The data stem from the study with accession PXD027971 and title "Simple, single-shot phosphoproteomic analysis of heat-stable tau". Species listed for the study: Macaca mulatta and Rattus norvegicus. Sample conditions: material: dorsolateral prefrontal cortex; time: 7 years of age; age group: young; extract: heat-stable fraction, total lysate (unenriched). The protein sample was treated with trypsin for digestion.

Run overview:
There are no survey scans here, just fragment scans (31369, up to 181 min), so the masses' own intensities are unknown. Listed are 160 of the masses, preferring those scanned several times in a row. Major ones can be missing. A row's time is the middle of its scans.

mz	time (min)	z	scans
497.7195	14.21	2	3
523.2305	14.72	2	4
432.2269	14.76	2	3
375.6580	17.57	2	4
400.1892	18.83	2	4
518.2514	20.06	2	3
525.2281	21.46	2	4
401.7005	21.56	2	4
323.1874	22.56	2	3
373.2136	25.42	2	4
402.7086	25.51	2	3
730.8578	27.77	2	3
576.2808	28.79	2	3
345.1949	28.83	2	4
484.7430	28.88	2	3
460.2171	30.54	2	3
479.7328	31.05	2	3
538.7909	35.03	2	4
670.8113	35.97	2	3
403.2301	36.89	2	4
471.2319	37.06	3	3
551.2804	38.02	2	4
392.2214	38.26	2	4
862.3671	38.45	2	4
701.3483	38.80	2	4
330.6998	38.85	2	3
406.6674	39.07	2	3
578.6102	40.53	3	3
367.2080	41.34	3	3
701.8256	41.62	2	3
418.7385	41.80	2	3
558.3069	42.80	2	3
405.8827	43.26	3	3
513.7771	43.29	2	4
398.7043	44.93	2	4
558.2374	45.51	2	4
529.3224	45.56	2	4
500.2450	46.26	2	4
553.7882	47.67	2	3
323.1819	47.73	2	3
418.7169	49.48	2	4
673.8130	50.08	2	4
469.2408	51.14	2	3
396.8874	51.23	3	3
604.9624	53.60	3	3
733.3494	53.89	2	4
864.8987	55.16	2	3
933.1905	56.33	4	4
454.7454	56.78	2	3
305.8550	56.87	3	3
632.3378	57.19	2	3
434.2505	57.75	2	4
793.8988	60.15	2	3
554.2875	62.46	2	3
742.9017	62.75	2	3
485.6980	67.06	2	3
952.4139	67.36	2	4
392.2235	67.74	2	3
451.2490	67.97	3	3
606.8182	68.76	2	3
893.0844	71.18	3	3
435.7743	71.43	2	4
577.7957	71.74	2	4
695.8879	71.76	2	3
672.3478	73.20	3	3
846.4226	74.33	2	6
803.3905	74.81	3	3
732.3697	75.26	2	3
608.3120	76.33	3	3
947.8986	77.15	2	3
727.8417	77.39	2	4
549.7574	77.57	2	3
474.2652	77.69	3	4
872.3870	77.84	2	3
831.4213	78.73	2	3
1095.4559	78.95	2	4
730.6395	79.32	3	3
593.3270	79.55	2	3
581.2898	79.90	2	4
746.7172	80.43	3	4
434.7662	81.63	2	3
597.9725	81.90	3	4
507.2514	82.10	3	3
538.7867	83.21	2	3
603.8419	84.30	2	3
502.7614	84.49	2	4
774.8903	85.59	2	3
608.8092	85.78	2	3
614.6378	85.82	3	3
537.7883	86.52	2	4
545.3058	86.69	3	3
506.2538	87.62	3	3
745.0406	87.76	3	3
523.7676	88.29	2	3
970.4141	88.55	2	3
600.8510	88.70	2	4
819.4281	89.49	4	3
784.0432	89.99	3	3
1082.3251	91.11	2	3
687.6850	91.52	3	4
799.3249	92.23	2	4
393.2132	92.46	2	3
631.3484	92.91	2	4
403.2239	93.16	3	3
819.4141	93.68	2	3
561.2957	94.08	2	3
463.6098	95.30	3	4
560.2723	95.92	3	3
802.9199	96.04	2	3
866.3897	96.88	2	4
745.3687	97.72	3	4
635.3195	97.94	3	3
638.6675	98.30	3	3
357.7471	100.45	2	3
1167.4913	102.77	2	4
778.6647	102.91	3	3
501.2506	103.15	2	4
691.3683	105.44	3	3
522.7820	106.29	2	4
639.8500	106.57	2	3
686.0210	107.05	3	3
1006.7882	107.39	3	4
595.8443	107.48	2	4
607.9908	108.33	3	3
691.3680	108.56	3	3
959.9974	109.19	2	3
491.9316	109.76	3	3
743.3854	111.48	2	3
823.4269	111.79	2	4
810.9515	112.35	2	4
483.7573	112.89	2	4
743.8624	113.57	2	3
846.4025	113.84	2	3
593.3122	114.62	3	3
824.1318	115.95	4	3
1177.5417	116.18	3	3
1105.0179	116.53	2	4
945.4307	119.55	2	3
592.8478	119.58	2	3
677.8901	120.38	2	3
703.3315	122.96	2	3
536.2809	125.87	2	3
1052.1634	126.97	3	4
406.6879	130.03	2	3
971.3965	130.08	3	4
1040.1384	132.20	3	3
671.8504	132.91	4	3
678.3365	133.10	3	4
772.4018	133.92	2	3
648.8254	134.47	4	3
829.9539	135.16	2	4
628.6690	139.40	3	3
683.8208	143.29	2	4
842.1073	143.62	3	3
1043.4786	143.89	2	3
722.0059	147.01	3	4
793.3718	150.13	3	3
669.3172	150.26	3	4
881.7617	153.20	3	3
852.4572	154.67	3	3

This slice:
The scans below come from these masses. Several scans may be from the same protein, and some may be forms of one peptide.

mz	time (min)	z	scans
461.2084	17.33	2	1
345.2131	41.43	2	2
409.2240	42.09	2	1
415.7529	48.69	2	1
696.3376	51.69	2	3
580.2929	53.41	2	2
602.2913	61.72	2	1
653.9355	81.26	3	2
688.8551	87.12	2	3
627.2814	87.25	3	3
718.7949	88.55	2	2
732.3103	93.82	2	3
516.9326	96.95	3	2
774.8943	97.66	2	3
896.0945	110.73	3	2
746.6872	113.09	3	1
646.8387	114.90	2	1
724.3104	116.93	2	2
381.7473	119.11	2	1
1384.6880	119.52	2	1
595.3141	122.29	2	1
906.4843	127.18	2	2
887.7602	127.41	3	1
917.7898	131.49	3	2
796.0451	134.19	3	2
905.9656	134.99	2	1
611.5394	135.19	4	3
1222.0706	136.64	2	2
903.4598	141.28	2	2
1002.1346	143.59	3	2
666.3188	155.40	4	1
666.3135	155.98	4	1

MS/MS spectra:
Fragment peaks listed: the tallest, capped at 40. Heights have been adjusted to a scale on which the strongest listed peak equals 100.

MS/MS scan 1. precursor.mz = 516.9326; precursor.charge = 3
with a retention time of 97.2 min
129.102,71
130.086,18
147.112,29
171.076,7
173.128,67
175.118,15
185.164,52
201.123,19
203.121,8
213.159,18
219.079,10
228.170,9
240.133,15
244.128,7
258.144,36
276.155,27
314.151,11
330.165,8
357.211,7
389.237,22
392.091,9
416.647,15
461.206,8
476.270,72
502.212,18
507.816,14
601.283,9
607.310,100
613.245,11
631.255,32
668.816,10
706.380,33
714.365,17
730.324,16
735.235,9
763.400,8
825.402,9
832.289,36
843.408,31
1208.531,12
Interpreted peaks: 147.11 [y1], 276.16 [y2], 389.24 [y3], 476.27 [y4], 607.31 [y5], 706.38 [y6], 1208.53 [y10], 668.82 [y11^2+], 213.16 [b2], 714.37 [b6], 843.41 [b7], 129.10 [y1-18], 130.09 [y1-17], 258.14 [y2-18], 825.40 [b7-18], 185.16 [a2], 173.13 [int(SL-28)], 201.12 [int(SL)], 219.08 [int(MS)], 228.17 [int(VK)], 330.17 [int(SLE)], 357.21 [int(VKE)], 461.21 [int(MSLE)], 502.21 [int(KEED)]
Matches:
  LVKEEDEVMSLEK, probability 99%
Protein: Reticulon (RTN4, F6UZQ6)

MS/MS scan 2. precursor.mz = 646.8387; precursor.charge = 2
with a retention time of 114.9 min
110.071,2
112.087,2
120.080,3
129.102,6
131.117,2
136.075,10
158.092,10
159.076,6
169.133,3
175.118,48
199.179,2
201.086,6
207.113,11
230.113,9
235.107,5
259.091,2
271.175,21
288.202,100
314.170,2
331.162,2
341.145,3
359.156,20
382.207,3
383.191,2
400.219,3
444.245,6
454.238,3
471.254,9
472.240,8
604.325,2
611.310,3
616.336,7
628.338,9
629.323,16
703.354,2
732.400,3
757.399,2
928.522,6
Interpreted peaks: 175.12 [y1], 288.20 [y2], 159.08 [b2], 230.11 [b3], 400.22 [b5], 158.09 [y1-17], 271.18 [y2-17], 382.21 [b5-18], 207.11 [int(YA-28)], 235.11 [int(YA)], 112.09 [immonium R-17], 136.08 [immonium Y]
Matches:
  ASAVAPTYAGDLR selected as M+1, probability 25%
  something else, probability 75%
Protein: Supervillin (Svil, A0A8I6GFU3, Rattus norvegicus), if the peptide is right

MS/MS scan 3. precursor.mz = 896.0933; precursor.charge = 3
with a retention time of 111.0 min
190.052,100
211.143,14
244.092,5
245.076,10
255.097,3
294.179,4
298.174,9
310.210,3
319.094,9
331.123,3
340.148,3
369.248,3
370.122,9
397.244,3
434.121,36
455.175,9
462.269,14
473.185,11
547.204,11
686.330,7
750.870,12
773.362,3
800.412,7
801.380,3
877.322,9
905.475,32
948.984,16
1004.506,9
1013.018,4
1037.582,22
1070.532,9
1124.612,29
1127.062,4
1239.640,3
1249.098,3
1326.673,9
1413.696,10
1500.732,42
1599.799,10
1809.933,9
Interpreted peaks: 294.18 [y2], 462.27 [y4], 1037.58 [y9], 1124.61 [y10], 1239.64 [y11], 1326.67 [y12], 1413.70 [y13], 1500.73 [y14], 750.87 [y14^2+], 1599.80 [y15], 800.41 [y15^2+], 1809.93 [y17], 905.48 [y17^2+], 948.98 [y18^2+], 1013.02 [y19^2+], 1070.53 [y20^2+], 1127.06 [y21^2+], 1249.10 [y23^2+], 190.05 [b1], 319.09 [b2], 434.12 [b3], 547.20 [b4], 877.32 [b7], 1004.51 [y19-17^2+], 255.10 [b2-64], 370.12 [b3-64], 211.14 [int(PL)], 244.09 [int(DQ)], 245.08 [int(ED)], 298.17 [int(SPL)], 310.21 [int(PLV)], 331.12 [int(DQS)], 397.24 [int(SPLV)], 473.19 [int(EDLD)]
Matches:
  [Acetyl]-M[Oxidation]EDLDQSPLVSSSDSPPRPQPAFK, probability 99%
Protein: Reticulon (RTN4, F6UZQ6)

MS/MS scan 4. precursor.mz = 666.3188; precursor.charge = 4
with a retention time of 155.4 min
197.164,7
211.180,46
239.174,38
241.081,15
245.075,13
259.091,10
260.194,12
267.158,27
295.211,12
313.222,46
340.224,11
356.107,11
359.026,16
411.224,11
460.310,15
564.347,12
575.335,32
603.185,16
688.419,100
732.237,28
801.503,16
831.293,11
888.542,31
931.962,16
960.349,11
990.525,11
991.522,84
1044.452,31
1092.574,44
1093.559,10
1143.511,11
Interpreted peaks: 260.19 [y2], 460.31 [y4], 575.34 [y5], 688.42 [y6], 801.50 [y7], 888.54 [y8], 313.22 [b3], 295.21 [b3-18]
Matches:
  KAIPAGC[Carbamidomethyl]GDEEEEEEESILDTVLK selected as M+1, probability 90%
Protein: Complexin-2 (Cplx2, P84087, Rattus norvegicus)

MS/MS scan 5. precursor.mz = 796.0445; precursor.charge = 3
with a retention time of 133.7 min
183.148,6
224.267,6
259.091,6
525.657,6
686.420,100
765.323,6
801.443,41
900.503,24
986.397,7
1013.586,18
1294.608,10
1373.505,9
Interpreted peaks: 686.42 [y6], 801.44 [y7], 900.50 [y8], 1013.59 [y9], 986.40 [b8], 1373.51 [b11], 259.09 [int(EE)]
Matches:
  DPEKEEEEEEELVDPLTTVR, probability 90%
Protein: Cytochrome b-c1 complex subunit 6 (EGK_00714, G7MGR1)

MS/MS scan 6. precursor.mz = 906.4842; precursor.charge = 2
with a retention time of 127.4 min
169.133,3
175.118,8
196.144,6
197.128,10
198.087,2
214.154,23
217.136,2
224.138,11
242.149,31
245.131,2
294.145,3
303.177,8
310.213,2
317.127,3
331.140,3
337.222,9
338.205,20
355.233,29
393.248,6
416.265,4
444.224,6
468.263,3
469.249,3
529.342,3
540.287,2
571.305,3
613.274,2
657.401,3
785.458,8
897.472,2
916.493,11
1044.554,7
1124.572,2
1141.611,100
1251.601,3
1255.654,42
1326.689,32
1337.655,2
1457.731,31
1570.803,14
Interpreted peaks: 175.12 [y1], 303.18 [y2], 529.34 [y4], 657.40 [y5], 785.46 [y6], 916.49 [y7], 1044.55 [y8], 1141.61 [y9], 571.31 [y9^2+], 1255.65 [y10], 1326.69 [y11], 1457.73 [y12], 1570.80 [y13], 242.15 [b2], 355.23 [b3], 1124.57 [y9-17], 224.14 [b2-18], 337.22 [b3-18], 338.21 [b3-17], 468.26 [b4-18], 469.25 [b4-17], 540.29 [b5-17], 214.15 [a2], 897.47 [p-18^2+], 217.14 [int(IM-28)], 245.13 [int(IM)], 317.13 [int(MAN)], 613.27 [int(PQMQQ)]
Matches:
  QLIMANPQMQQLIQR, probability 99%
Protein: Ubiquilin-2 (UBQLN2, F6TBT9)

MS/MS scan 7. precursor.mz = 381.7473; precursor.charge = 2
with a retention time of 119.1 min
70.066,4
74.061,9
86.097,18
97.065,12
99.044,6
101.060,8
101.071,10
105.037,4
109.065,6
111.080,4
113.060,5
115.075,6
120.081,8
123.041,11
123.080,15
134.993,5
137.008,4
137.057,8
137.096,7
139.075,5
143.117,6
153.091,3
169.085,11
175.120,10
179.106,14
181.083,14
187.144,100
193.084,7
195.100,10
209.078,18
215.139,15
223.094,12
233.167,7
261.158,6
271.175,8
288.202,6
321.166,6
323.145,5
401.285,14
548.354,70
Interpreted peaks: no ion series assigned
Matches: none found

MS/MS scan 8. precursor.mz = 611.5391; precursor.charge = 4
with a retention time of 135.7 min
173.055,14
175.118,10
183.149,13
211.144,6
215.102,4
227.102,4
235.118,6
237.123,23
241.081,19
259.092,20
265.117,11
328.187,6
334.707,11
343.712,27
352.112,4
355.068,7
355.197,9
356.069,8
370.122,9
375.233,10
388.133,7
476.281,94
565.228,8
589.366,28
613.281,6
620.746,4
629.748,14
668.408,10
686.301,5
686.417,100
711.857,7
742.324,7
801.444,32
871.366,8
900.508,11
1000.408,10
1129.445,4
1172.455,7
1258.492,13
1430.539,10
Compared with scan 5, this peptide measures about 57.02 Da heavier. The peaks in common include that scan's y6, y7 and y8. Moved by the same mass: that scan's b11 to 1430.54 (b12 here).
Interpreted peaks: 175.12 [y1], 375.23 [y3], 476.28 [y4], 589.37 [y5], 686.42 [y6], 343.71 [y6^2+], 801.44 [y7], 900.51 [y8], 173.06 [b2], 1172.46 [b10], 1430.54 [b12], 668.41 [y6-18], 334.71 [y6-18^2+], 183.15 [int(PL-28)], 211.14 [int(PL)], 215.10 [int(VD)], 227.10 [int(PE)], 241.08 [int(EE-18)], 259.09 [int(EE)], 328.19 [int(LVD)], 355.20 [int(PEK)], 370.12 [int(EEE-18)], 388.13 [int(EEE)], 613.28 [int(PEKEE)], 742.32 [int(PEKEEE)]
Matches:
  GDPEKEEEEEEELVDPLTTVR, probability 99%
Protein: Cytochrome b-c1 complex subunit 6 (EGK_00714, G7MGR1)

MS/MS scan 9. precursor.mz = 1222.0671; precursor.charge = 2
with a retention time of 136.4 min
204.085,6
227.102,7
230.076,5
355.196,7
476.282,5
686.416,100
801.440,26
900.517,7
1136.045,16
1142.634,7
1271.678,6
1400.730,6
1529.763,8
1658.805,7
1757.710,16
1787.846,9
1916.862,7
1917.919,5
Same neutral mass as scan 8, in a different charge state. Shared peaks include scan 8's y4, y6, y7 and y8.
Interpreted peaks: 476.28 [y4], 686.42 [y6], 801.44 [y7], 900.52 [y8], 1142.63 [y10], 1271.68 [y11], 1400.73 [y12], 1529.76 [y13], 1658.81 [y14], 1787.85 [y15], 1916.86 [y16], 1136.05 [y19^2+], 1757.71 [b15], 227.10 [int(PE)], 355.20 [int(PEK)]
Matches:
  GDPEKEEEEEEELVDPLTTVR, probability 99%
Protein: Cytochrome b-c1 complex subunit 6 (EGK_00714, G7MGR1)

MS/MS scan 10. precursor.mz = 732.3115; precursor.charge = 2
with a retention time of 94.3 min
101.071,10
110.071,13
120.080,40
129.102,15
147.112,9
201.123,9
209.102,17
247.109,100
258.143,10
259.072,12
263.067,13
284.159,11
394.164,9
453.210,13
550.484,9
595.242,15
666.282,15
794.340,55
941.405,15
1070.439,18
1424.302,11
Interpreted peaks: 394.16 [y3], 209.10 [b2], 595.24 [b6], 666.28 [b7], 794.34 [b8], 941.41 [b9], 1070.44 [b10], 263.07 [int(M[Oxidation]D)], 101.07 [immonium Q], 110.07 [immonium H], 120.08 [immonium F]
Matches:
  HAVGDDAQFEM[Oxidation]DI, probability 99%
Protein: Eukaryotic translation initiation factor 4E-binding protein 2 (EIF4EBP2, F7FDD1)

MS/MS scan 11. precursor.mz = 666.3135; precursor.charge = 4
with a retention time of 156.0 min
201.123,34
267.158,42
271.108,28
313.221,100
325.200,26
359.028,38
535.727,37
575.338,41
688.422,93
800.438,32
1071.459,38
Interpreted peaks: 575.34 [y5], 688.42 [y6], 313.22 [b3], 201.12 [int(SI)]
Matches:
  KAIPAGC[Carbamidomethyl]GDEEEEEEESILDTVLK selected as M+1, probability 60%
  something else, probability 40%
Protein: Complexin-2 (Cplx2, P84087, Rattus norvegicus), if the peptide is right

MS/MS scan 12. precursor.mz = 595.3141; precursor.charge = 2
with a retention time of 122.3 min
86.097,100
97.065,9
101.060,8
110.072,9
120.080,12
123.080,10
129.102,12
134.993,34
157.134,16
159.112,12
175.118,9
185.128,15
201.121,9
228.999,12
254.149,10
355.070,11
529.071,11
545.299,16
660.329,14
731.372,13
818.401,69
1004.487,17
Interpreted peaks: no ion series assigned
Matches: none found

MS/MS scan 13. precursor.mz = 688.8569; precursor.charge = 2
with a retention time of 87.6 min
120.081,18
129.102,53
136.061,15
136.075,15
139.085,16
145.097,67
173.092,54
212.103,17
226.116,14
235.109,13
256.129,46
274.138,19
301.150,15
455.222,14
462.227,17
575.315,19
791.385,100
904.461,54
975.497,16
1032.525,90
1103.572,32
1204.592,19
Interpreted peaks: 462.23 [y4], 575.32 [y5], 791.39 [y7], 904.46 [y8], 975.50 [y9], 1032.53 [y10], 1103.57 [y11], 1204.59 [y12], 173.09 [b2], 274.14 [b3], 256.13 [b3-18], 455.22 [b6-18], 145.10 [a2], 301.15 [int(ATAG)]
Matches:
  TATAGAISELAESR, probability 99%
Protein: Sperm antigen with calponin homology and coiled-coil domains 1 (SPECC1, F6YFS0)

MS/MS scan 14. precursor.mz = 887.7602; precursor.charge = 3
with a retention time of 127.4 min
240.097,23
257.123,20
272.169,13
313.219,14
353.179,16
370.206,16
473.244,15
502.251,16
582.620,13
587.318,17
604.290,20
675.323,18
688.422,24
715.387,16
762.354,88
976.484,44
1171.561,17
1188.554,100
Interpreted peaks: 272.17 [y2], 473.24 [y4], 604.29 [y5], 675.32 [y6], 762.35 [y7], 976.48 [y9], 1188.55 [y11], 257.12 [b2], 370.21 [b3], 715.39 [b6], 240.10 [b2-17], 353.18 [b3-17], 587.32 [int(PTFLQ)]
Matches:
  QQLPTFLQQM[Oxidation]QNPDTLSAMSNPR, probability 90%
Protein: a variant or close relative of Ubiquilin-2 (UBQLN2, F6TBT9)

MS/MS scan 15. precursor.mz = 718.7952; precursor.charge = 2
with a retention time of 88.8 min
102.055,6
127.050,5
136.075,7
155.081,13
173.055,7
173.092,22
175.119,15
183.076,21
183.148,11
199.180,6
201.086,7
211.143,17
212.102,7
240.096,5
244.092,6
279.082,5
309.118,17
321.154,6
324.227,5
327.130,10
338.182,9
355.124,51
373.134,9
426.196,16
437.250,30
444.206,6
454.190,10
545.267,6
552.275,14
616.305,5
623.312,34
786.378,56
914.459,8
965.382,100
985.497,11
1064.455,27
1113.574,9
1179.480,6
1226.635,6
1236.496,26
Interpreted peaks: 1064.46 [y11], 1179.48 [y12], 1236.50 [y13], 201.09 [b2], 373.13 [b4], 183.08 [b2-18], 240.10 [b3-18], 355.12 [b4-18], 102.06 [a1], 173.09 [a2], 244.09 [int(AGN[Deamidated])]
Matches:
  EAGN[Deamidated]QPQSSDGTASS, probability 45%
  something else, probability 55%
Protein: cAMP-dependent protein kinase inhibitor (PKIG, F7CBH9), if the peptide is right

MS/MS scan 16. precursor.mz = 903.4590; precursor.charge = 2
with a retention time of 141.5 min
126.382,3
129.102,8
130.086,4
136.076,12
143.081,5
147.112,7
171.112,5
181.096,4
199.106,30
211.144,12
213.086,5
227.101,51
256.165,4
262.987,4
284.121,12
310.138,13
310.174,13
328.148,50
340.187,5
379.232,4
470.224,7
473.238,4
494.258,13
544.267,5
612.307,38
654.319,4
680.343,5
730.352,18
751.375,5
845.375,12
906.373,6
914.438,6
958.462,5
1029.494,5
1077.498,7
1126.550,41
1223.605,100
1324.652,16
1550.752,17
Interpreted peaks: 147.11 [y1], 310.17 [y2], 473.24 [y3], 544.27 [y4], 730.35 [y5], 845.38 [y6], 958.46 [y7], 1029.49 [y8], 1126.55 [y9], 1223.61 [y10], 612.31 [y10^2+], 1324.65 [y11], 1550.75 [y13], 143.08 [b2], 256.17 [b3], 129.10 [y1-18], 130.09 [y1-17], 654.32 [y11-17^2+], 171.11 [int(TP-28)], 181.10 [int(TP-18)], 199.11 [int(TP)], 211.14 [int(LP)], 227.10 [int(PE)], 310.14 [int(PET-18)], 328.15 [int(PET)], 340.19 [int(LPE)], 379.23 [int(PPAI)], 494.26 [int(PPAID)], 136.08 [immonium Y]
Matches:
  AALPETPPAIDWAYYK, probability 99%
Protein: ATP synthase peripheral stalk subunit d, mitochondrial (ATP5PD, F6PTU2)

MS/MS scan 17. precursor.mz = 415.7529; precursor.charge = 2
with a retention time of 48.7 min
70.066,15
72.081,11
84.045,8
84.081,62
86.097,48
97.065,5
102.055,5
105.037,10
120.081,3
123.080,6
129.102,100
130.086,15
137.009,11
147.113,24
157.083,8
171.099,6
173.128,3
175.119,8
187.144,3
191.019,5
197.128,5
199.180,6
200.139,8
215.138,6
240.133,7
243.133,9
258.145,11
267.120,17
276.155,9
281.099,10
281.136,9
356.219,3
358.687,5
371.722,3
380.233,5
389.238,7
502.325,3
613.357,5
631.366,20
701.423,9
Interpreted peaks: 147.11 [y1], 276.16 [y2], 389.24 [y3], 502.33 [y4], 631.37 [y5], 380.23 [y6^2+], 200.14 [b2], 129.10 [y1-18], 130.09 [y1-17], 258.15 [y2-18], 613.36 [y5-18], 371.72 [y6-17^2+], 356.22 [int(ELI)], 84.05 [immonium E-18], 84.08 [immonium K-17], 86.10 [immonium L/I], 102.06 [immonium E]
Matches:
  AKELIEK, probability 90%

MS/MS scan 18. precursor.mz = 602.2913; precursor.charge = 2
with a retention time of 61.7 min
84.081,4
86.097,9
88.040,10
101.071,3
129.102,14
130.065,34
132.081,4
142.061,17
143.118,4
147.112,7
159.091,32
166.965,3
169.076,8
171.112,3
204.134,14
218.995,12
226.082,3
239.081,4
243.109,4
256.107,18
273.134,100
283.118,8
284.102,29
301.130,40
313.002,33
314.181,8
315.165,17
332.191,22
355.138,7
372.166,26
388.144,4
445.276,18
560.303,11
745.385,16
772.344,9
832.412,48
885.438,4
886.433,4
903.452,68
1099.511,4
Interpreted peaks: 147.11 [y1], 204.13 [y2], 332.19 [y3], 445.28 [y4], 560.30 [y5], 745.39 [y7], 832.41 [y8], 903.45 [y9], 301.13 [b2], 372.17 [b3], 129.10 [y1-18], 314.18 [y3-18], 315.17 [y3-17], 885.44 [y9-18], 886.43 [y9-17], 283.12 [b2-18], 284.10 [b2-17], 355.14 [b3-17], 273.13 [a2], 388.14 [int(SGQD)], 84.08 [immonium K-17], 86.10 [immonium L/I], 88.04 [immonium D], 101.07 [immonium Q], 159.09 [immonium W]
Matches:
  NWASGQDLQGK, probability 99%
Protein: NADH dehydrogenase [ubiquinone] 1 alpha subcomplex subunit 7 (EGK_10039, A0A8J8XV89)

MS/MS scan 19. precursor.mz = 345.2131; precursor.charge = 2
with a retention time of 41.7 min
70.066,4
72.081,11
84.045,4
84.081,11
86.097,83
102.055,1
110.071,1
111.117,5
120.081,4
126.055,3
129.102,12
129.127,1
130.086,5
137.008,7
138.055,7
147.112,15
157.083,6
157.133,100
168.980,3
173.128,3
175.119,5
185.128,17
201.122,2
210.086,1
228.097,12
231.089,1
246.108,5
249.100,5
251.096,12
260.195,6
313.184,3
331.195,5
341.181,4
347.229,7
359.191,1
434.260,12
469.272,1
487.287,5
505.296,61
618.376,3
Interpreted peaks: 147.11 [y1], 260.20 [y2], 347.23 [y3], 434.26 [y4], 505.30 [y5], 618.38 [y6], 185.13 [b2], 129.10 [y1-18], 130.09 [y1-17], 487.29 [y5-18], 157.13 [a2], 173.13 [int(SL-28)], 201.12 [int(SL)], 228.10 [int(ASS-18)], 246.11 [int(ASS)], 359.19 [int(IASS)], 84.08 [immonium K-17], 86.10 [immonium L/I]
Matches:
  AIASSLK, probability 99%
Protein: ATP synthase peripheral stalk subunit d, mitochondrial (ATP5PD, F6PTU2)

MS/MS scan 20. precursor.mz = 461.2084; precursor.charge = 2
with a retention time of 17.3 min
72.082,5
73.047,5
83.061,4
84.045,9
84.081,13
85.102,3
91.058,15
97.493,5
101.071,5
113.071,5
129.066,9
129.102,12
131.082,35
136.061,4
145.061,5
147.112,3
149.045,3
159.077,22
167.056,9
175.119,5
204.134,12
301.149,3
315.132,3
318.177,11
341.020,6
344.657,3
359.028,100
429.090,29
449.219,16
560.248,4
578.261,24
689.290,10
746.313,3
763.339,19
Interpreted peaks: 147.11 [y1], 204.13 [y2], 318.18 [y3], 449.22 [y4], 578.26 [y5], 763.34 [y7], 159.08 [b2], 129.10 [y1-18], 301.15 [y3-17], 560.25 [y5-18], 689.29 [y6-17], 344.66 [y6-18^2+], 746.31 [y7-17], 131.08 [a2], 315.13 [int(GQE)], 84.05 [immonium E-18], 84.08 [immonium K-17], 101.07 [immonium Q]
Matches:
  ASGQEMNGK, probability 99%
Protein: Tubulin polymerization-promoting protein family member 3 (TPPP3, A0A5F8APG9)

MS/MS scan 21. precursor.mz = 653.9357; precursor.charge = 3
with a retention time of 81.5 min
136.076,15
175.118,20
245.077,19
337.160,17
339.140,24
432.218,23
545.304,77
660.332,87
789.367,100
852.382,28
Interpreted peaks: 175.12 [y1], 432.22 [y3], 545.30 [y4], 660.33 [y5], 789.37 [y6], 852.38 [y14-98^2+], 245.08 [int(ED)]
Matches:
  GTDDS[Phospho]PKDFQEDLQER, probability 85%
  something else, probability 15%
Protein: Transcription elongation factor A like 6 (TCEAL6, F6V1R2)

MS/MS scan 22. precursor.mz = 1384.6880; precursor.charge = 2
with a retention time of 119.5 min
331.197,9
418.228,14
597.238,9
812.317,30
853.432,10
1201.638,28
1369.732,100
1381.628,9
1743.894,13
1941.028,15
Interpreted peaks: 331.20 [y3], 418.23 [y4], 1201.64 [y13], 1369.73 [y15], 1743.89 [y19], 812.32 [b7-17], 1381.63 [b13-18]
Matches:
  QPSWDQSPVSSTVPAPSSLSAAAVSPSK, probability 60%
  something else, probability 40%
Protein: a variant or close relative of Reticulon (RTN4, F6UZQ6), if the peptide is right

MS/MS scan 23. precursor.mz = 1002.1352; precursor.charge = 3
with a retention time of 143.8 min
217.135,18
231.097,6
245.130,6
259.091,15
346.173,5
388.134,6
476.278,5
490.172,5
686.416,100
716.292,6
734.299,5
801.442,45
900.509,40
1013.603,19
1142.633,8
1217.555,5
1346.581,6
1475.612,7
Relative to scan 8, the neutral mass is about 561.26 Da heavier. Recurring here: that scan's y4, y6, y7 and y8. Moved by the same mass: scan 8's b2 to 734.30 (b7 here).
Interpreted peaks: 476.28 [y4], 686.42 [y6], 801.44 [y7], 900.51 [y8], 1013.60 [y9], 1142.63 [y10], 245.13 [b2], 346.17 [b3], 734.30 [b7], 1346.58 [b12], 1475.61 [b13], 716.29 [b7-18], 217.14 [a2], 231.10 [int(TE)], 259.09 [int(EE)], 388.13 [int(EEE)]
Matches:
  MLTESGDPEKEEEEEEELVDPLTTVR, probability 90%
Protein: Cytochrome b-c1 complex subunit 6 (EGK_00714, G7MGR1)

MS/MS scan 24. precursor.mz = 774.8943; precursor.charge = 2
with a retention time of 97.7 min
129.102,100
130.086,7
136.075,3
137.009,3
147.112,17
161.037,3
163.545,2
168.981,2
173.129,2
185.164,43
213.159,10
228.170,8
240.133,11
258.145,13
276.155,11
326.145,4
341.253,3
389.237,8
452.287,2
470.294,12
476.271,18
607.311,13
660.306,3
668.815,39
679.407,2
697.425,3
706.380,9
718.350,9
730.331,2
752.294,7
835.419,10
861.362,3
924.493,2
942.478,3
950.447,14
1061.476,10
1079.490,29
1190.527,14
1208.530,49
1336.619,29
Same neutral mass as scan 1, at another charge and at about the same time. Recurring here: that scan's y1, y2, y3, y4, y5, y6, y10 and y11^2+.
Interpreted peaks: 147.11 [y1], 276.16 [y2], 389.24 [y3], 476.27 [y4], 607.31 [y5], 706.38 [y6], 835.42 [y7], 950.45 [y8], 1079.49 [y9], 1208.53 [y10], 1336.62 [y11], 668.82 [y11^2+], 718.35 [y12^2+], 213.16 [b2], 341.25 [b3], 470.29 [b4], 942.48 [b8], 129.10 [y1-18], 130.09 [y1-17], 258.15 [y2-18], 1061.48 [y9-18], 1190.53 [y10-18], 660.31 [y11-17^2+], 452.29 [b4-18], 185.16 [a2], 228.17 [int(VK)]
Matches:
  LVKEEDEVMSLEK, probability 99%
Protein: Reticulon (RTN4, F6UZQ6)

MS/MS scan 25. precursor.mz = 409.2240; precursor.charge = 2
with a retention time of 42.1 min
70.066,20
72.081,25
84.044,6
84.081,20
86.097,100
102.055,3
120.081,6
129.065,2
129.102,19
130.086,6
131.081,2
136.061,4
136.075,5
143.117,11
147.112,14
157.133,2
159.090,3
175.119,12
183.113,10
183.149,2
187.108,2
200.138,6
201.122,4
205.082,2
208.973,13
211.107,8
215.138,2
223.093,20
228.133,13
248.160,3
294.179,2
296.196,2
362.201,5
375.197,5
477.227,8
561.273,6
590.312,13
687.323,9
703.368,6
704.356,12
Interpreted peaks: 147.11 [y1], 248.16 [y2], 362.20 [y3], 477.23 [y4], 590.31 [y5], 704.36 [y6], 228.13 [b2], 129.10 [y1-18], 130.09 [y1-17], 687.32 [y6-17], 211.11 [b2-17], 200.14 [a2], 84.08 [immonium K-17], 86.10 [immonium L/I]
Matches:
  LNLDNTK, probability 99%
Protein: Reticulon (RTN4, F6UZQ6)

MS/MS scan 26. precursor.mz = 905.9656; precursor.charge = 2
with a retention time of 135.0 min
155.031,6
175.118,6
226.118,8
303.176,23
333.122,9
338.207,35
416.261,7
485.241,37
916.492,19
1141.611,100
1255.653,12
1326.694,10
Against scan 6, the neutral mass is about 1.04 Da lighter. Recurring here: that scan's y1, y2, y7, y9, y10 and y11.
Interpreted peaks: 175.12 [y1], 303.18 [y2], 416.26 [y3], 916.49 [y7], 1141.61 [y9], 1255.65 [y10], 1326.69 [y11], 338.21 [b3], 485.24 [b4], 226.12 [int(PQ)], 333.12 [int(M[Oxidation]AN)]
Matches:
  [Gln->pyro-Glu]-QLIM[Oxidation]ANPQMQQLIQR, probability 99%
Protein: Ubiquilin-2 (UBQLN2, F6TBT9)

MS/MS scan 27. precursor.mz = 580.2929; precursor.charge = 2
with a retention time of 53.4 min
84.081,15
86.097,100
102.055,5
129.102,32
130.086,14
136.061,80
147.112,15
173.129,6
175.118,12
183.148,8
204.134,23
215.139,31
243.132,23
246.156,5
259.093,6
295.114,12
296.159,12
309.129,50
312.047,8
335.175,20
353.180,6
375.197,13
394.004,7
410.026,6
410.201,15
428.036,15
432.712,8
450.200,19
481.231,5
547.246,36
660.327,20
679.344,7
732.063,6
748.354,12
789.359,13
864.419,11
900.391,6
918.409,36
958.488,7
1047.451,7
Interpreted peaks: 147.11 [y1], 204.13 [y2], 335.18 [y3], 450.20 [y4], 679.34 [y6], 864.42 [y9], 432.71 [y9^2+], 296.16 [b3], 353.18 [b4], 410.20 [b5], 129.10 [y1-18], 130.09 [y1-17], 84.08 [immonium K-17], 86.10 [immonium L/I]
Matches:
  [Gln->pyro-Glu]-QALGGATKDMGK, probability 99%
Protein: Complexin-2 (Cplx2, P84087, Rattus norvegicus) (or a close relative)
Likely interfering peptide: IEEELGDEAR, 2+, precursor 580.78. Ions: 175.12 [y1], 243.13 [b2], 246.16 [y2], 375.20 [y3], 547.25 [y5], 660.33 [y6], 918.41 [y8], 1047.45 [y9]

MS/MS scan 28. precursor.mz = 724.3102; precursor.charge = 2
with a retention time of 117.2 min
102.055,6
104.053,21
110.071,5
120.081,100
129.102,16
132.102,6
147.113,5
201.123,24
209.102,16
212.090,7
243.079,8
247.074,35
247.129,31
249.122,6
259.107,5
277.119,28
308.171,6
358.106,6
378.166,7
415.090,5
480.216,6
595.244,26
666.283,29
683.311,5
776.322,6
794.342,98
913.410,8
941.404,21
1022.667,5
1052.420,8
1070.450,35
Compared with scan 10, this peptide measures about 16.00 Da lighter. Recurring here: scan 10's b2, b6, b7, b8, b9 and b10. Shifted by that mass: scan 10's y3 to 378.17.
Interpreted peaks: 132.10 [y1], 247.13 [y2], 378.17 [y3], 209.10 [b2], 308.17 [b3], 480.22 [b5], 595.24 [b6], 666.28 [b7], 794.34 [b8], 941.40 [b9], 1070.45 [b10], 776.32 [b8-18], 913.41 [a9], 247.07 [int(MD)], 249.12 [int(FE-28)], 259.11 [int(FE-18)], 277.12 [int(FE)], 102.06 [immonium E], 104.05 [immonium M], 110.07 [immonium H], 120.08 [immonium F]
Matches:
  HAVGDDAQFEMDI, probability 99%
Protein: Eukaryotic translation initiation factor 4E-binding protein 2 (EIF4EBP2, F7FDD1)

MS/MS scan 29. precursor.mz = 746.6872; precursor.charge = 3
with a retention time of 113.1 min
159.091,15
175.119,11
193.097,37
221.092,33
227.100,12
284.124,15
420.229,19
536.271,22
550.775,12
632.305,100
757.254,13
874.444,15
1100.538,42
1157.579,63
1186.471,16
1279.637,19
Interpreted peaks: no ion series assigned
Matches: no confident match

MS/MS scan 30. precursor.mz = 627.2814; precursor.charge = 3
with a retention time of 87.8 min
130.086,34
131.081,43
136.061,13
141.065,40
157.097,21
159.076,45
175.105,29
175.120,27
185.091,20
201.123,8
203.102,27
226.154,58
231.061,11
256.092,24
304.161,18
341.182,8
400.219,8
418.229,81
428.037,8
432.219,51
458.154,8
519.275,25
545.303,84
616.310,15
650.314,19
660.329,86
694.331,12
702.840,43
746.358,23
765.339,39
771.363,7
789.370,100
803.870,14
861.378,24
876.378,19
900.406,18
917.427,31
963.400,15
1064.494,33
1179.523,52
Relative to scan 21, this peptide measures about 79.96 Da lighter. Shared peaks include that scan's y1, y3, y4, y5 and y6.
Interpreted peaks: 175.12 [y1], 304.16 [y2], 432.22 [y3], 545.30 [y4], 660.33 [y5], 789.37 [y6], 917.43 [y7], 1064.49 [y8], 1179.52 [y9], 702.84 [y11^2+], 746.36 [y12^2+], 803.87 [y13^2+], 861.38 [y14^2+], 159.08 [b2], 963.40 [b9], 771.36 [y6-18], 900.41 [y7-17], 694.33 [y11-17^2+], 141.07 [b2-18], 256.09 [b3-18], 458.15 [b5-18], 131.08 [a2], 157.10 [int(SP-28)], 185.09 [int(SP)], 226.15 [int(PK)], 231.06 [int(DD)], 341.18 [int(PKD)], 616.31 [int(PKDFQ)]
Matches:
  GTDDSPKDFQEDLQER, probability 99%
Protein: Transcription elongation factor A like 6 (TCEAL6, F6V1R2)
Likely interfering peptide: TTELKLEATQDMTPSSK, 3+, precursor 627.31. Ions: 203.10 [b2], 418.23 [y4], 519.28 [y5], 650.31 [y6], 765.34 [y7]

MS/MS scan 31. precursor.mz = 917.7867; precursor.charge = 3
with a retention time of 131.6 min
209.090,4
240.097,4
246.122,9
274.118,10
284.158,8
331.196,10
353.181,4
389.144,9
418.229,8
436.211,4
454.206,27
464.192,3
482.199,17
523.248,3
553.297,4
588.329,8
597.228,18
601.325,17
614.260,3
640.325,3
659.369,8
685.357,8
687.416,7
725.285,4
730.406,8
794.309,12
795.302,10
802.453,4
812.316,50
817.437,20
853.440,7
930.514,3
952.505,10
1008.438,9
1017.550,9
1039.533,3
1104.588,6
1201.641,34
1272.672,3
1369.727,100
Interpreted peaks: 331.20 [y3], 418.23 [y4], 588.33 [y6], 659.37 [y7], 730.41 [y8], 817.44 [y9], 930.51 [y10], 1017.55 [y11], 1104.59 [y12], 1201.64 [y13], 601.33 [y13^2+], 1272.67 [y14], 1369.73 [y15], 685.36 [y15^2+], 209.09 [b2], 482.20 [b4], 597.23 [b5], 725.29 [b6], 812.32 [b7], 1008.44 [b9], 464.19 [b4-18], 794.31 [b7-18], 454.21 [a4], 246.12 [int(SW-28)], 274.12 [int(SW)], 284.16 [int(SPV)], 353.18 [int(PAPS)], 389.14 [int(SWD)], 553.30 [int(PAPSSL)]
Matches:
  [Gln->pyro-Glu]-QPSWDQSPVSSTVPAPSSLSAAAVSPSK, probability 99%
Protein: a variant or close relative of Reticulon (RTN4, F6UZQ6)

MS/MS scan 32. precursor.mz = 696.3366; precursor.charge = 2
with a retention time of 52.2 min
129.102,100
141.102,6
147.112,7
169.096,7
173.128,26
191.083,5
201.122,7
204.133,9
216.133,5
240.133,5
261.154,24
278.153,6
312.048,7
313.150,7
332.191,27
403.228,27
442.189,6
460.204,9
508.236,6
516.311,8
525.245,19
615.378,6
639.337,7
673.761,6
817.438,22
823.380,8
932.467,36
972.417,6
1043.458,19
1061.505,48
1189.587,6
Interpreted peaks: 147.11 [y1], 204.13 [y2], 261.15 [y3], 332.19 [y4], 403.23 [y5], 516.31 [y6], 615.38 [y7], 817.44 [y9], 932.47 [y10], 1061.51 [y11], 460.20 [b4], 129.10 [y1-18], 313.15 [b3-18], 442.19 [b4-18], 972.42 [b9-17], 216.13 [int(SK)]
Matches:
  DSKEDSDVLAAGGK, probability 99%
Protein: Reticulon (RTN4, F6UZQ6)

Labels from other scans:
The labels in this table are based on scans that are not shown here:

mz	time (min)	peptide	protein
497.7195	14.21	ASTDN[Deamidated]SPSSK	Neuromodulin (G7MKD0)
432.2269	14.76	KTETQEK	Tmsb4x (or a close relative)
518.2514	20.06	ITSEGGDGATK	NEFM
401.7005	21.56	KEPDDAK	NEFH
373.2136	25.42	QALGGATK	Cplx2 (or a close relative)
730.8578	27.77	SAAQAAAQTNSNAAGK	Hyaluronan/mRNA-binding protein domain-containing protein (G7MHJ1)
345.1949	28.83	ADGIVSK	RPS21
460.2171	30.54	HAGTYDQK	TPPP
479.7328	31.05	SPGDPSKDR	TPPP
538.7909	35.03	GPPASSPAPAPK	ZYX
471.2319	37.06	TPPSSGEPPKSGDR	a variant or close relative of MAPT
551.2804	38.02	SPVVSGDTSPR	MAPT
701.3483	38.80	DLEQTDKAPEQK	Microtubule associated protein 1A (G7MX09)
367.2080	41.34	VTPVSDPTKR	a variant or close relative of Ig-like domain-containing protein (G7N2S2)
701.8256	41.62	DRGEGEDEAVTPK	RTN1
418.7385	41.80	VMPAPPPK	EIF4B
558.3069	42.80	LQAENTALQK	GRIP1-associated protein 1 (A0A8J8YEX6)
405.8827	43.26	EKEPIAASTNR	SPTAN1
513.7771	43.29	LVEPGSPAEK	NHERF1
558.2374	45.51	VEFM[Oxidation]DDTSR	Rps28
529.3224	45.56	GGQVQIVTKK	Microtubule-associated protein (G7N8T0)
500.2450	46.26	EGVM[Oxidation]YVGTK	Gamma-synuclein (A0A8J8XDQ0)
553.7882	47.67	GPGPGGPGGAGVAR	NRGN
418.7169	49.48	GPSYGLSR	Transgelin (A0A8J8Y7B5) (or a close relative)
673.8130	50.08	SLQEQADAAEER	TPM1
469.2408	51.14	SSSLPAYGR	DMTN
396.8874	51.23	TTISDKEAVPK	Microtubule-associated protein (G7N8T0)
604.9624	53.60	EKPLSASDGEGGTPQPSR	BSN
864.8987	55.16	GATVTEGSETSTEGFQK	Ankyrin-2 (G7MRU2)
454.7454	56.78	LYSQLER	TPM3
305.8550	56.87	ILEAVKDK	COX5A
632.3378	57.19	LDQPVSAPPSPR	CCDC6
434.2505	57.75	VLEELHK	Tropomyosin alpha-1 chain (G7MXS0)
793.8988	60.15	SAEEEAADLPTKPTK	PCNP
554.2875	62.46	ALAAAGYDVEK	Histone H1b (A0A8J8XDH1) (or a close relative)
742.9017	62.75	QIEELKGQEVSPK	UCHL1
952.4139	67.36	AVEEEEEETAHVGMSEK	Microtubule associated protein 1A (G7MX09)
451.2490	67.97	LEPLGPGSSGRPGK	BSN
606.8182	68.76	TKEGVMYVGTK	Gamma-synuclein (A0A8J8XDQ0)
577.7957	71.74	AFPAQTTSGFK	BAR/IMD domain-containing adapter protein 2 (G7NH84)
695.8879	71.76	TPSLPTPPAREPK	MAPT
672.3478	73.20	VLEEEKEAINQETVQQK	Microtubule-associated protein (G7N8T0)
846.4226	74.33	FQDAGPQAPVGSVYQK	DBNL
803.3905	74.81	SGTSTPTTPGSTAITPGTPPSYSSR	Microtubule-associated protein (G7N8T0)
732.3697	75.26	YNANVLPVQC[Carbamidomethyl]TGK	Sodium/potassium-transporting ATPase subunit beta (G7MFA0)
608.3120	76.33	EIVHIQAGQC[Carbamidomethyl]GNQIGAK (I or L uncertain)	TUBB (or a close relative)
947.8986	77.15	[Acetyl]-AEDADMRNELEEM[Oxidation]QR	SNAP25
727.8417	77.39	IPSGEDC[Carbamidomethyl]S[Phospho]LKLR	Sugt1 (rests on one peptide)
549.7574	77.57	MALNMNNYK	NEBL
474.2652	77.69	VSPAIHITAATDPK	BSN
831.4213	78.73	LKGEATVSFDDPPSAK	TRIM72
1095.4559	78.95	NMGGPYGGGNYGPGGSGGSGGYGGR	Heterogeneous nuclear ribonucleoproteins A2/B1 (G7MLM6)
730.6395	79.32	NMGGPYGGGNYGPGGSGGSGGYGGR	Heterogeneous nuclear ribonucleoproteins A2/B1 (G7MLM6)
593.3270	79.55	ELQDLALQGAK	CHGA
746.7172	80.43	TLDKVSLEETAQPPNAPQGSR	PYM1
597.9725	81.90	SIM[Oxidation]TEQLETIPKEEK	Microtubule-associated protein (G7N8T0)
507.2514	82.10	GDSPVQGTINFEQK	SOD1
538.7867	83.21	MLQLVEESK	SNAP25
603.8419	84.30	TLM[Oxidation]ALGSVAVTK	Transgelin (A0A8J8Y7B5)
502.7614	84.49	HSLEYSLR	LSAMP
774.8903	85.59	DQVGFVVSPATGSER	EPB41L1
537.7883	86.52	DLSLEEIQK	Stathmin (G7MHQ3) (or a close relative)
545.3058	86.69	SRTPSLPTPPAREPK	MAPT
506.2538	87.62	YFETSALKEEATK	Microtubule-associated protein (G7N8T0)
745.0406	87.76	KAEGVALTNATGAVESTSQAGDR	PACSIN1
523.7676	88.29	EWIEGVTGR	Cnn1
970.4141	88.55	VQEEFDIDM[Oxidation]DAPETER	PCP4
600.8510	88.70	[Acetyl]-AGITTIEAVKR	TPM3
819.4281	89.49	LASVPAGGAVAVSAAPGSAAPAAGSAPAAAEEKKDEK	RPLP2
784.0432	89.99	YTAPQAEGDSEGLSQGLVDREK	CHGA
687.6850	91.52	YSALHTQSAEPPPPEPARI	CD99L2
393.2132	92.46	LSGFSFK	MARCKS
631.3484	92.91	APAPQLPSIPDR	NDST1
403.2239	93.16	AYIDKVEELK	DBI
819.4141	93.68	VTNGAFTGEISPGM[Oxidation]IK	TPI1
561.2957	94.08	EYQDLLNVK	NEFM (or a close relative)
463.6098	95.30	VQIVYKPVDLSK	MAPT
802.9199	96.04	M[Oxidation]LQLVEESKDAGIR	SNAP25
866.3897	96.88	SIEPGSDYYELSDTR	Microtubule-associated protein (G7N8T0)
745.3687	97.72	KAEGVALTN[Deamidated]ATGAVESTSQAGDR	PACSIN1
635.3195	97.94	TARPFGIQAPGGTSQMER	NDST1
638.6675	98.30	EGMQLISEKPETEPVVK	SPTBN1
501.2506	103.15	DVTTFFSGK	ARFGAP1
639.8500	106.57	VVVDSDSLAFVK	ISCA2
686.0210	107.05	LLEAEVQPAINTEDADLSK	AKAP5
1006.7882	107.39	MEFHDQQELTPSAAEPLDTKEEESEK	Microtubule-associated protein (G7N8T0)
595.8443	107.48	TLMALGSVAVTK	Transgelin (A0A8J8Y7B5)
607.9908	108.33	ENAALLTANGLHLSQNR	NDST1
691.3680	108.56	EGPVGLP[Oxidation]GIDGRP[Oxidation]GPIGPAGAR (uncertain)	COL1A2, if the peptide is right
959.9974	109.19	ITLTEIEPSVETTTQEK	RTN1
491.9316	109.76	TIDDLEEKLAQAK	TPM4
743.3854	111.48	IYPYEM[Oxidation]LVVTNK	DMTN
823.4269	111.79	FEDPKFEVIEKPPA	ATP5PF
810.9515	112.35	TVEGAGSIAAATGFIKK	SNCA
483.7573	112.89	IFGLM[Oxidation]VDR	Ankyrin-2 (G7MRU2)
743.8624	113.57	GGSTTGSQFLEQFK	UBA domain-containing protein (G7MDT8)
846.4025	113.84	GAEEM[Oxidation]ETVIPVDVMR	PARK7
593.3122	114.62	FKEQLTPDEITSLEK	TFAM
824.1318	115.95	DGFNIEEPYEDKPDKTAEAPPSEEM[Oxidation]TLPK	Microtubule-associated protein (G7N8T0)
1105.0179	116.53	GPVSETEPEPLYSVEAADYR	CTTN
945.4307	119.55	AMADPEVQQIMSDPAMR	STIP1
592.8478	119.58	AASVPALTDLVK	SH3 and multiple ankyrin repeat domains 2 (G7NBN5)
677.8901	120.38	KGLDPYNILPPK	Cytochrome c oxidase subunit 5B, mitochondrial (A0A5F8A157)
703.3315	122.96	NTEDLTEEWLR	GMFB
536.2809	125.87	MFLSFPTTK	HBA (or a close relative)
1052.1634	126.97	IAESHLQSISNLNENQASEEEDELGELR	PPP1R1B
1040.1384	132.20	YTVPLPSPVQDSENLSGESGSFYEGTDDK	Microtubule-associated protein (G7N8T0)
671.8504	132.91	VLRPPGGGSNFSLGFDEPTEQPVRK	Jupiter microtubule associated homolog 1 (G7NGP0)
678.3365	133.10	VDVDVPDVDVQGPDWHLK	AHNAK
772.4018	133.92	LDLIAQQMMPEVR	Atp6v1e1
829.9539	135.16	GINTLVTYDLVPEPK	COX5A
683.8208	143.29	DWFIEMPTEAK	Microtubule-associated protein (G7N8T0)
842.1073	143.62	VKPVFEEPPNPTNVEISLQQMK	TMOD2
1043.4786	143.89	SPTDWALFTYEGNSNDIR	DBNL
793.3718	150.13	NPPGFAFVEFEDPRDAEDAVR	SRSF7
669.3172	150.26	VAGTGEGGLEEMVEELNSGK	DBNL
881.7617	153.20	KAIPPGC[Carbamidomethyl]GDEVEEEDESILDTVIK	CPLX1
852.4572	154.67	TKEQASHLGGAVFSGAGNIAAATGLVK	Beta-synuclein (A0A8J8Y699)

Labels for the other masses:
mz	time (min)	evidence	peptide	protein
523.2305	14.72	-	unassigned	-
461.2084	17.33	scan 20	ASGQEMNGK	TPPP3
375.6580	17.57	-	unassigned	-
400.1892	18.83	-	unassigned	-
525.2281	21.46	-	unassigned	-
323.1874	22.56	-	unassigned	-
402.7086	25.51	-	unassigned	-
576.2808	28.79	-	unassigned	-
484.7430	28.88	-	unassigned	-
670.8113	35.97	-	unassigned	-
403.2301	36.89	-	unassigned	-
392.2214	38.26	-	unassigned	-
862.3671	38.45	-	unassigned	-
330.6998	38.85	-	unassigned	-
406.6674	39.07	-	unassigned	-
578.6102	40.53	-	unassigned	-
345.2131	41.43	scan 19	AIASSLK	ATP5PD
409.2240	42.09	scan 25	LNLDNTK	RTN4
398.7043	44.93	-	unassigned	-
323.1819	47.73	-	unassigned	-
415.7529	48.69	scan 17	AKELIEK	-
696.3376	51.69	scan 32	DSKEDSDVLAAGGK	RTN4
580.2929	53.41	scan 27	[Gln->pyro-Glu]-QALGGATKDMGK	Cplx2 (or a close relative)
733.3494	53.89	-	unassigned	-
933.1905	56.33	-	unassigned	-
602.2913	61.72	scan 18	NWASGQDLQGK	NADH dehydrogenase [ubiquinone] 1 alpha subcomplex subunit 7 (A0A8J8XV89)
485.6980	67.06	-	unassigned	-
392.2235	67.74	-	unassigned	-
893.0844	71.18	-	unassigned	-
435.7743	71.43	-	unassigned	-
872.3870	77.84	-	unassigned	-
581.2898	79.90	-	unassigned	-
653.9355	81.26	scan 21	GTDDS[Phospho]PKDFQEDLQER	TCEAL6
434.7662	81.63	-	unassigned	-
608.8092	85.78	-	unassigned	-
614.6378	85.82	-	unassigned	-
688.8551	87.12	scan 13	TATAGAISELAESR	SPECC1
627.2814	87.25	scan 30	GTDDSPKDFQEDLQER	TCEAL6
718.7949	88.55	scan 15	EAGN[Deamidated]QPQSSDGTASS (only a guess)	PKIG, if the peptide is right
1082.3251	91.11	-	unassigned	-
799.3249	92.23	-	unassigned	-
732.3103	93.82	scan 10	HAVGDDAQFEM[Oxidation]DI	EIF4EBP2
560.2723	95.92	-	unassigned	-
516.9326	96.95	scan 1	LVKEEDEVMSLEK	RTN4
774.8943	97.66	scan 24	LVKEEDEVMSLEK	RTN4
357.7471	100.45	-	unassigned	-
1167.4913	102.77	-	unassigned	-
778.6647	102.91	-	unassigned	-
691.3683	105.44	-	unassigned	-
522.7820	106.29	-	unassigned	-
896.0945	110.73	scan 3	[Acetyl]-M[Oxidation]EDLDQSPLVSSSDSPPRPQPAFK	RTN4
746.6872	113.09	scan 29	unassigned	-
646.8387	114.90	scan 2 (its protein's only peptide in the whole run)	ASAVAPTYAGDLR selected as M+1 (only a guess)	Svil, if the peptide is right (rests on one peptide)
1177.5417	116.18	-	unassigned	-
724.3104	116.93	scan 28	HAVGDDAQFEMDI	EIF4EBP2
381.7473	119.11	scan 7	unassigned	-
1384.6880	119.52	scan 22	QPSWDQSPVSSTVPAPSSLSAAAVSPSK (uncertain)	a variant or close relative of RTN4, if the peptide is right
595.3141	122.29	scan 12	unassigned	-
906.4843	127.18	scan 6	QLIMANPQMQQLIQR	UBQLN2
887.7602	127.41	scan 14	QQLPTFLQQM[Oxidation]QNPDTLSAMSNPR	a variant or close relative of UBQLN2
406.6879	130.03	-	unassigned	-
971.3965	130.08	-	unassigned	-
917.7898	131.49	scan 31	[Gln->pyro-Glu]-QPSWDQSPVSSTVPAPSSLSAAAVSPSK	a variant or close relative of RTN4
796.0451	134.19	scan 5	DPEKEEEEEEELVDPLTTVR	Cytochrome b-c1 complex subunit 6 (G7MGR1)
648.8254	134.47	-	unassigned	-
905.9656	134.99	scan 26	[Gln->pyro-Glu]-QLIM[Oxidation]ANPQMQQLIQR	UBQLN2
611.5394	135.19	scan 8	GDPEKEEEEEEELVDPLTTVR	Cytochrome b-c1 complex subunit 6 (G7MGR1)
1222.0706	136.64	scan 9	GDPEKEEEEEEELVDPLTTVR	Cytochrome b-c1 complex subunit 6 (G7MGR1)
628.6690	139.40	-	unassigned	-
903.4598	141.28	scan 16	AALPETPPAIDWAYYK	ATP5PD
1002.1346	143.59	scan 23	MLTESGDPEKEEEEEEELVDPLTTVR	Cytochrome b-c1 complex subunit 6 (G7MGR1)
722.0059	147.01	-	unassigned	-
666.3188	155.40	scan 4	KAIPAGC[Carbamidomethyl]GDEEEEEEESILDTVLK selected as M+1	Cplx2
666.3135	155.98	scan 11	KAIPAGC[Carbamidomethyl]GDEEEEEEESILDTVLK selected as M+1 (uncertain)	Cplx2, if the peptide is right

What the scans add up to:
- Scans 1, 3, 24, 25, 31 and 32: 5 peptides of Reticulon (RTN4, F6UZQ6) or of its close relatives. Scan 22 may belong here too.
- Scans 4 and 27: 2 peptides of Complexin-2 (Cplx2, P84087, Rattus norvegicus). These scans cover residues 7-18 and 99-122 of its 134 residues. 1 of the peptides could also come from a close relative. Scan 11 may belong here too.
- Scans 5, 8, 9 and 23: 3 peptides of Cytochrome b-c1 complex subunit 6 (EGK_00714, G7MGR1). These scans cover residues 9-34 of its 91 residues.
- Scans 6, 14 and 26: 2 peptides of Ubiquilin-2 (UBQLN2, F6TBT9) or of its close relatives.
- Scans 16 and 19: 2 peptides of ATP synthase peripheral stalk subunit d, mitochondrial (ATP5PD, F6PTU2). These scans cover residues 26-32 and 43-58 of its 161 residues.